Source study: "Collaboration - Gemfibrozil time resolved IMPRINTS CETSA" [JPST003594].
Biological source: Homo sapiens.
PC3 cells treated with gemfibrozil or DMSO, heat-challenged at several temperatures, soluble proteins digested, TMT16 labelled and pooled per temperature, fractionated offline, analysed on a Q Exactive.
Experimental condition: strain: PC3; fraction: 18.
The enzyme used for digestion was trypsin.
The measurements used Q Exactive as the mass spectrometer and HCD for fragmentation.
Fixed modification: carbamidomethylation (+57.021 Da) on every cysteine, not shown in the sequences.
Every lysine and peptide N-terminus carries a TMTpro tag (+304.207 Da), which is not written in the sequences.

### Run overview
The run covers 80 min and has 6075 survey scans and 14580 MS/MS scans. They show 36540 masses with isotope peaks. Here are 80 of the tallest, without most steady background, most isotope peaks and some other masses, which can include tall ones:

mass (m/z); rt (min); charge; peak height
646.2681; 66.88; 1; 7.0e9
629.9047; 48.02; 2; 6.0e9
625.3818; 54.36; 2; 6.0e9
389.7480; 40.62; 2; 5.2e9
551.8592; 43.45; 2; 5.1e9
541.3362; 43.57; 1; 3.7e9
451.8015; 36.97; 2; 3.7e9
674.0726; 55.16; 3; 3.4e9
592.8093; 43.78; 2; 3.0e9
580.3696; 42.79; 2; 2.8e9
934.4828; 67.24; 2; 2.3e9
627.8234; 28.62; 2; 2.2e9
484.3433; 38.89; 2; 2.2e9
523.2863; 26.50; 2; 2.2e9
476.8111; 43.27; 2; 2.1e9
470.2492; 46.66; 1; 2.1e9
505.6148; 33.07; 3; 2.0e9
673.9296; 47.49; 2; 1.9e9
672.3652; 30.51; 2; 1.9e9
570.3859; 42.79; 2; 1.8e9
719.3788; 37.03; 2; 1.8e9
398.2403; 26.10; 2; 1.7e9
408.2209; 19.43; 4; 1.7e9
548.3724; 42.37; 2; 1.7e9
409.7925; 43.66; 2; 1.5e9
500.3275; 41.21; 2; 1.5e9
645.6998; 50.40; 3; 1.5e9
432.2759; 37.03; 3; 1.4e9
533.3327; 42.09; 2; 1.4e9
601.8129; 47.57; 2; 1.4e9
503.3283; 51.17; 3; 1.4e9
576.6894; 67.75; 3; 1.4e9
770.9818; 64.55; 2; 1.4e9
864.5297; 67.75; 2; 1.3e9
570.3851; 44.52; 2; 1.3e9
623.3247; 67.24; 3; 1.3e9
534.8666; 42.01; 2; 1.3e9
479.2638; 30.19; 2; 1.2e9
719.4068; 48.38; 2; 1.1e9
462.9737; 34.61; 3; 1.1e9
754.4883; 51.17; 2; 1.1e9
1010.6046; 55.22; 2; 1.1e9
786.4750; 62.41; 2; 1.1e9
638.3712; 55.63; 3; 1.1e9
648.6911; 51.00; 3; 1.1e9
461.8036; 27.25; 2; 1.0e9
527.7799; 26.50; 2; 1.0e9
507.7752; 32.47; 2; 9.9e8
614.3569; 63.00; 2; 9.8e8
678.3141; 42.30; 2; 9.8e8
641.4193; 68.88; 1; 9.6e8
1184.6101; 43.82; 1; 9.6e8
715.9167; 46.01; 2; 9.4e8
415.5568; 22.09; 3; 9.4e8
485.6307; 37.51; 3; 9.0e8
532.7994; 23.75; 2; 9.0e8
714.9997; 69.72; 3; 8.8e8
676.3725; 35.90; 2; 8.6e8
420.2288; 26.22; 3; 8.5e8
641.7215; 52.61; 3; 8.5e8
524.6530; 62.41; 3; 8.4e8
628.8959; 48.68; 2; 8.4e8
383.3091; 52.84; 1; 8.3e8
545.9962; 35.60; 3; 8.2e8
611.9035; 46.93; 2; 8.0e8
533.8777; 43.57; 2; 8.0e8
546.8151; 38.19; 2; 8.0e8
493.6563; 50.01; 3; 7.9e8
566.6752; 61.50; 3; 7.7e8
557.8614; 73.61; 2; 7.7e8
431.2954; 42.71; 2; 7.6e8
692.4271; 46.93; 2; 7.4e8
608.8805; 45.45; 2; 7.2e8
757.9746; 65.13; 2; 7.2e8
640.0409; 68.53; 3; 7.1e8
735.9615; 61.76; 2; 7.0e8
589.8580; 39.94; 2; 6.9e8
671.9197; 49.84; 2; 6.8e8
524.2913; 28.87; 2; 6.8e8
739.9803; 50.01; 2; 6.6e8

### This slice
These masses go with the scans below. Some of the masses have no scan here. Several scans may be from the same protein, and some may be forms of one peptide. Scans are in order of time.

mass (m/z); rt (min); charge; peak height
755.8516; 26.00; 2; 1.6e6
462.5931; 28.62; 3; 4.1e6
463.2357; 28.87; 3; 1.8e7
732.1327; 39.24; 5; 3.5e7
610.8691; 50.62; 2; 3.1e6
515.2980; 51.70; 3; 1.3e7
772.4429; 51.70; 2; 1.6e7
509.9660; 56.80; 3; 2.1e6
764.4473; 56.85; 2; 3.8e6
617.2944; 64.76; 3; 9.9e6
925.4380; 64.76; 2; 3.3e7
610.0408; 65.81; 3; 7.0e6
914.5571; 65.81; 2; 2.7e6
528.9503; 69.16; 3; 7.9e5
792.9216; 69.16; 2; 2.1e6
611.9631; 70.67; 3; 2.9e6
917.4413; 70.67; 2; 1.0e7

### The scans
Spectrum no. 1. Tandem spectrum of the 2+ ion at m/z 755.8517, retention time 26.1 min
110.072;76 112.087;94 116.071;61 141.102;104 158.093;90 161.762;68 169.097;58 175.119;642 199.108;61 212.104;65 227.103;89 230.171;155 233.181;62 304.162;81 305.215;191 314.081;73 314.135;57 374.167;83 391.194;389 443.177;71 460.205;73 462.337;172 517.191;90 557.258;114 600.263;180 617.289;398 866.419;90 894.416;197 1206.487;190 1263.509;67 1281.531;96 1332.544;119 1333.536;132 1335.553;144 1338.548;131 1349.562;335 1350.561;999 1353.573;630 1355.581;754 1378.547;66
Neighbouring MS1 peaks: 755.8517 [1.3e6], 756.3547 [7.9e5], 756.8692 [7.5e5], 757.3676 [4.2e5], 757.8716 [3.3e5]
Assignment: no peptide assigned

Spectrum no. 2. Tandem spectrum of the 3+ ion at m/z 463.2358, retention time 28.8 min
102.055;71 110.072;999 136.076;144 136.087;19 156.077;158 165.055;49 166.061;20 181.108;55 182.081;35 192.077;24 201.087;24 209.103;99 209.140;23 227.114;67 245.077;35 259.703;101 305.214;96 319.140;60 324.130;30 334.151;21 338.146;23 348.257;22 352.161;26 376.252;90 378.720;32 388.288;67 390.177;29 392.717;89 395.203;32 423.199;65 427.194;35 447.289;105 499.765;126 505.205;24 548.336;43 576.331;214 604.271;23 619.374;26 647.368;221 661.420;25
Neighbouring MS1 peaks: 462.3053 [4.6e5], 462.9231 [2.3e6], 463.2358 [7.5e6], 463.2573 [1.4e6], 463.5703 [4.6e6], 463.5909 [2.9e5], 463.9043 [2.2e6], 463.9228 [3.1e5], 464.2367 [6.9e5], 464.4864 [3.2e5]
Assignment: AAEAHVDAHY, 99%
Source protein: Adenosine kinase (ADK, P55263)
Fragment annotation:
  102.055 imm E
  110.072 imm H
  136.076 imm Y
  181.108 int AH-CO
  182.081 y1
  201.087 int AE
  209.103 int AH
  305.214 intact tag
  319.140 y2
  324.130 int DAH
  338.146 int EAH
  348.257 a1
  352.161 int HVD
  376.252 b1
  390.177 y3
  392.717 b5²⁺
  423.199 int AHVD
  447.289 b2
  499.765 b7²⁺
  505.205 y4
  548.336 a3
  576.331 b3
  604.271 y5
  619.374 a4
  647.368 b4

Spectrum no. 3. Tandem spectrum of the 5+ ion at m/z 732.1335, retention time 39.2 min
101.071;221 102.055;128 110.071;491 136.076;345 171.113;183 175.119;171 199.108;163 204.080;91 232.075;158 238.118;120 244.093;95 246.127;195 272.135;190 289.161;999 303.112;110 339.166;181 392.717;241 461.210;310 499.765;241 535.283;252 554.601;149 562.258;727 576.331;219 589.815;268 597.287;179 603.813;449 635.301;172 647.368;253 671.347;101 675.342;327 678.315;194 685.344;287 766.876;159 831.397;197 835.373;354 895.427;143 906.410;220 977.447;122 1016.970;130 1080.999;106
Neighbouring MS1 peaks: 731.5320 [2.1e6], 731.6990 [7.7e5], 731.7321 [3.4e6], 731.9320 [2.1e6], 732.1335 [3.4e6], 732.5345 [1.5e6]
Assignment: AAEAHVDAHYYEQNEQPTGTCAACITGDNR via the M+3 peak, 99%
Source protein: Adenosine kinase (ADK, P55263)
Fragment annotation:
  101.071 imm Q
  102.055 imm E
  110.071 imm H
  136.076 imm Y
  171.113 int PT-CO
  175.119 y1
  199.108 int PT
  204.080 int CA-CO
  232.075 int CA
  244.093 int NE
  272.135 y2-NH3
  289.161 y2
  303.112 int CAA
  392.717 b5²⁺
  461.210 y4
  499.765 b7²⁺
  535.283 b8²⁺
  554.601 b12³⁺
  562.258 y5
  576.331 b3
  597.287 b13³⁺
  603.813 b9²⁺
  635.301 b14³⁺
  647.368 b4
  675.342 y6
  678.315 b15³⁺
  685.344 b10²⁺
  766.876 b11²⁺
  831.397 b12²⁺
  835.373 y7
  895.427 b13²⁺
  906.410 y8
  977.447 y9
  1016.970 b15²⁺
  1080.999 b16²⁺

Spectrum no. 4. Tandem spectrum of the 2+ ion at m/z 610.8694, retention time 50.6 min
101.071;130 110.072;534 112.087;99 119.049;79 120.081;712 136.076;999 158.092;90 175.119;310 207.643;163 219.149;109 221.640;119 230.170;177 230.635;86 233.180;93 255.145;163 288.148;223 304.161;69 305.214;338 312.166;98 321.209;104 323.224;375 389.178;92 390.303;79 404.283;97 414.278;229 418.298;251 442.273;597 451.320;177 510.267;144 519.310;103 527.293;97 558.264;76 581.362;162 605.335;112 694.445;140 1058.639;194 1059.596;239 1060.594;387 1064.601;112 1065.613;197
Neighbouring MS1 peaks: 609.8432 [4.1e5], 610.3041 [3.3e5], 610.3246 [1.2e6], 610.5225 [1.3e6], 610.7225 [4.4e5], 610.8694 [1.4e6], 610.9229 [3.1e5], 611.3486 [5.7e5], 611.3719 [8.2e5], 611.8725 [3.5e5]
Assignment: LYLPTGPR, 90%
Source protein: Cyclin-dependent kinase inhibitor 1 (CDKN1A, P38936)
Fragment annotation:
  112.087 imm R-NH3
  136.076 imm Y
  158.092 y1-NH3
  175.119 y1
  255.145 y2-NH3
  305.214 intact tag
  312.166 y3-NH3
  390.303 a1
  418.298 b1
  510.267 y5-NH3
  527.293 y5
  581.362 b2
  694.445 b3

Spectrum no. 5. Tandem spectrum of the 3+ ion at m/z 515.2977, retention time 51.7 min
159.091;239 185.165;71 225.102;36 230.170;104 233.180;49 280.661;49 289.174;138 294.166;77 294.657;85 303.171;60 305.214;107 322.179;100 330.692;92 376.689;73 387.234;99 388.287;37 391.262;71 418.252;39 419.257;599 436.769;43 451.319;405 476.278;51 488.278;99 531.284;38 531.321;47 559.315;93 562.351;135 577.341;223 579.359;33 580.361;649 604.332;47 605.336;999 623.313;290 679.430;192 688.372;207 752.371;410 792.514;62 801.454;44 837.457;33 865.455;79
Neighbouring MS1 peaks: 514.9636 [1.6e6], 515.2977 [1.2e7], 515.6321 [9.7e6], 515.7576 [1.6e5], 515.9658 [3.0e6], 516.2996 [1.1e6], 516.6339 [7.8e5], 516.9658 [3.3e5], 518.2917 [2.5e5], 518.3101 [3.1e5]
Assignment: NWM[+15.9949]LVEK, 99%
Source protein: Adenosine kinase (ADK, P55263)
Fragment annotation:
  159.091 imm W
  305.214 intact tag
  391.262 a1
  419.257 b1
  451.319 y1
  562.351 y2-H2O
  577.341 a2
  580.361 y2
  605.336 b2
  679.430 y3
  688.372 b3-CH4SO
  752.371 b3
  792.514 y4
  801.454 b4-CH4SO
  837.457 a4
  865.455 b4

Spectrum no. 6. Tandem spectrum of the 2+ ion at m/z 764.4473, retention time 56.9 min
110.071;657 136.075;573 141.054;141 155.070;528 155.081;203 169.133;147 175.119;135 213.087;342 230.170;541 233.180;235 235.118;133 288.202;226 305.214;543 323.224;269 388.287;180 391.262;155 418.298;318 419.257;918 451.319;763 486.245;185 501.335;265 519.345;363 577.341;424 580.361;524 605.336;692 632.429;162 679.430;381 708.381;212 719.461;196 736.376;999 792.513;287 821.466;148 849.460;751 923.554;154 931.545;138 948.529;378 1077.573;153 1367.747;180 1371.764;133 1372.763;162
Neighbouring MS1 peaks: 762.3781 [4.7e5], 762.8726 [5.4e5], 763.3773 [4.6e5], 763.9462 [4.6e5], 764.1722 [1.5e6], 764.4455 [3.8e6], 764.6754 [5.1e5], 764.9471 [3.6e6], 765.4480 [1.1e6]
Against scan 5, this peptide measures about 15.99 Da lighter. The peaks in common include scan 5's b1, b2, y1, y2, y3 and y4. Shifted by that mass: that scan's b3 to 736.376, b4 to 849.460.
Assignment: NWMLVEK, 99%
Source protein: Adenosine kinase (ADK, P55263)
Fragment annotation:
  305.214 intact tag
  391.262 a1
  419.257 b1
  451.319 y1
  577.341 a2
  580.361 y2
  605.336 b2
  679.430 y3
  708.381 a3
  736.376 b3
  792.513 y4
  821.466 a4
  849.460 b4
  923.554 y5
  948.529 b5
  1077.573 b6

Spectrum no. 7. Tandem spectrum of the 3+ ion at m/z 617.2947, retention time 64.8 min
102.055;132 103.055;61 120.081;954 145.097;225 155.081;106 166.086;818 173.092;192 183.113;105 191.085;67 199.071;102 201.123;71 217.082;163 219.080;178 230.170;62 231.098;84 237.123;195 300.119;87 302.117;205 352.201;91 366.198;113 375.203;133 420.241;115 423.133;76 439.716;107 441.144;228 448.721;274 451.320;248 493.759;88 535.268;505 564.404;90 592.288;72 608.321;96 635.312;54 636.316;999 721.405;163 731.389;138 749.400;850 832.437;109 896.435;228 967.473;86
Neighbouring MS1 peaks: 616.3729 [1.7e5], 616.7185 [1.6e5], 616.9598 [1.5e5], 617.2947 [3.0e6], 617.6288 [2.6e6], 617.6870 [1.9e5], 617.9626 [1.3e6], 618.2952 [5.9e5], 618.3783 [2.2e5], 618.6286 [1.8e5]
Assignment: DDTIM[+15.9949]ATESEVTAF, 99%
Source protein: Adenosine kinase (ADK, P55263)
Fragment annotation:
  102.055 imm E
  120.081 imm F
  145.097 int AT-CO
  155.081 int AT-H2O
  166.086 y1
  173.092 int AT
  183.113 int VT-H2O
  191.085 int M[+15.9949]A-CO
  199.071 int DT-H2O
  201.123 int VT
  217.082 int DT
  219.080 int M[+15.9949]A
  231.098 int TE
  237.123 y2
  420.241 b1
  535.268 b2
  608.321 a3
  636.316 b3
  721.405 a4
  731.389 b4-H2O
  749.400 b4
  832.437 b5-CH4SO
  896.435 b5
  967.473 b6

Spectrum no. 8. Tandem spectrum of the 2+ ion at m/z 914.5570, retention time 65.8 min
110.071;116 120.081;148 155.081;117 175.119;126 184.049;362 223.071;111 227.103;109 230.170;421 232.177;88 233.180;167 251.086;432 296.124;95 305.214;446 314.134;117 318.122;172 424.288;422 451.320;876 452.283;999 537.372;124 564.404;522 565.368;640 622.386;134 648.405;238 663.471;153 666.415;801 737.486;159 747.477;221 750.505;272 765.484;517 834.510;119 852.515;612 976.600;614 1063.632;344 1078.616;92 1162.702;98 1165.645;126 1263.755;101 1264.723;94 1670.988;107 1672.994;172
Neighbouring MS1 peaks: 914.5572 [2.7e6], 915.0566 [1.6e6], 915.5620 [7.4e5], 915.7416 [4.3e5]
Assignment: FLTVSPESVLK, 99%
Source protein: Adenosine kinase (ADK, P55263)
Fragment annotation:
  120.081 imm F
  227.103 int PE
  296.124 int SPE-H2O
  305.214 intact tag
  314.134 int SPE
  424.288 a1
  451.320 y1
  452.283 b1
  537.372 a2
  564.404 y2
  565.368 b2
  648.405 b3-H2O
  663.471 y3
  666.415 b3
  737.486 a4
  747.477 b4-H2O
  750.505 y4
  765.484 b4
  834.510 b5-H2O
  852.515 b5
  976.600 y6
  1063.632 y7
  1078.616 b7
  1162.702 y8
  1165.645 b8
  1263.755 y9
  1264.723 b9

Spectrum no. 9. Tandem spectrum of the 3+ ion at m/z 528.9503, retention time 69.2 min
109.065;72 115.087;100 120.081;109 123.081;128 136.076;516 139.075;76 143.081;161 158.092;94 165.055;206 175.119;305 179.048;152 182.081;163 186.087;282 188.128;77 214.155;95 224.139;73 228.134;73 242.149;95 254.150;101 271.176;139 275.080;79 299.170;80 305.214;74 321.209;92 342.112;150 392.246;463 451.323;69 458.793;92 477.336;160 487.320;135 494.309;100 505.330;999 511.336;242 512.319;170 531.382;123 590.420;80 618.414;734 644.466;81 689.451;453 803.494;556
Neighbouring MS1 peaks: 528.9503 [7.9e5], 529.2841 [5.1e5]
Assignment: SLIANLAAANCY, 99%
Source protein: Adenosine kinase (ADK, P55263)
Fragment annotation:
  115.087 int AA-CO
  136.076 imm Y
  143.081 int AA
  158.092 int AN-CO
  182.081 y1
  186.087 int AN
  228.134 int NL
  275.080 int NC
  299.170 int IAN
  305.214 intact tag
  342.112 y2
  392.246 b1
  477.336 a2
  487.320 b2-H2O
  505.330 b2
  590.420 a3
  618.414 b3
  689.451 b4
  803.494 b5

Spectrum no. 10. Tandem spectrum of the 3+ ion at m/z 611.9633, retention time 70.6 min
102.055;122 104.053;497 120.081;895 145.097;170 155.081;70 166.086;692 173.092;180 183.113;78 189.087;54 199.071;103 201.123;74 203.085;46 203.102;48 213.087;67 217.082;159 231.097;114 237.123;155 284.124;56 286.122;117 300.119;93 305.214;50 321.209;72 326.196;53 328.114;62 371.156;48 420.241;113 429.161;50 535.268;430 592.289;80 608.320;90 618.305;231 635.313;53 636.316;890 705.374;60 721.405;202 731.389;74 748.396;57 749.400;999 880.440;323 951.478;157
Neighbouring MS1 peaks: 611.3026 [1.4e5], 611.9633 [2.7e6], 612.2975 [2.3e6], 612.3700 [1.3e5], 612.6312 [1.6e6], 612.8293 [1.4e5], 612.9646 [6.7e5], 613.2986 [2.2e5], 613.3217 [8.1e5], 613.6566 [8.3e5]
Against scan 7, the neutral mass is about 15.99 Da lighter. Shared peaks include that scan's b1, b2, b3, b4, y1 and y2. Moved by the same mass: scan 7's b5 to 880.440, b6 to 951.478.
Assignment: DDTIMATESEVTAF, 99%
Source protein: Adenosine kinase (ADK, P55263)
Fragment annotation:
  102.055 imm E
  104.053 imm M
  120.081 imm F
  145.097 int AT-CO
  155.081 int AT-H2O
  166.086 y1
  173.092 int AT
  183.113 int VT-H2O
  189.087 int DT-CO
  199.071 int DT-H2O
  201.123 int VT
  203.085 int MA
  203.102 int TE-CO
  213.087 int TE-H2O
  217.082 int DT
  231.097 int TE
  237.123 y2
  305.214 intact tag
  420.241 b1
  535.268 b2
  608.320 a3
  618.305 b3-H2O
  636.316 b3
  721.405 a4
  731.389 b4-H2O
  749.400 b4
  880.440 b5
  951.478 b6

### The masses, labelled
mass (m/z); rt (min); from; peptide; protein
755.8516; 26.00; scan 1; not assigned; -
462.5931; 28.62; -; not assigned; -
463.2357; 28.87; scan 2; AAEAHVDAHY; ADK
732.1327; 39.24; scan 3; AAEAHVDAHYYEQNEQPTGTCAACITGDNR via the M+3 peak; ADK
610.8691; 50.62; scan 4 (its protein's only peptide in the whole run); LYLPTGPR; CDKN1A (rests on one peptide)
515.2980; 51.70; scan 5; NWM[+15.9949]LVEK; ADK
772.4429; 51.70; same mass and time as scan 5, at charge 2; NWM[+15.9949]LVEK; ADK
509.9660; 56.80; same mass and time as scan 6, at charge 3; NWMLVEK; ADK
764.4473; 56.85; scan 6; NWMLVEK; ADK
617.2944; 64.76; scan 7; DDTIM[+15.9949]ATESEVTAF; ADK
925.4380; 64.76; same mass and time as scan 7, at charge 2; DDTIM[+15.9949]ATESEVTAF; ADK
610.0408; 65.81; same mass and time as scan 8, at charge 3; FLTVSPESVLK; ADK
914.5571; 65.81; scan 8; FLTVSPESVLK; ADK
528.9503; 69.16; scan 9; SLIANLAAANCY; ADK
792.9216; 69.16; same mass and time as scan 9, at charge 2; SLIANLAAANCY; ADK
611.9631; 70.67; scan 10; DDTIMATESEVTAF; ADK
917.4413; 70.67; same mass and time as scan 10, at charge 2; DDTIMATESEVTAF; ADK

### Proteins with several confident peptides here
- Scans 2, 3, 5, 6, 7, 8, 9 and 10: 6 peptides of Adenosine kinase (ADK, P55263). These scans cover residues 120-161, 172-178, 188-198 and 286-299 of its 362 residues.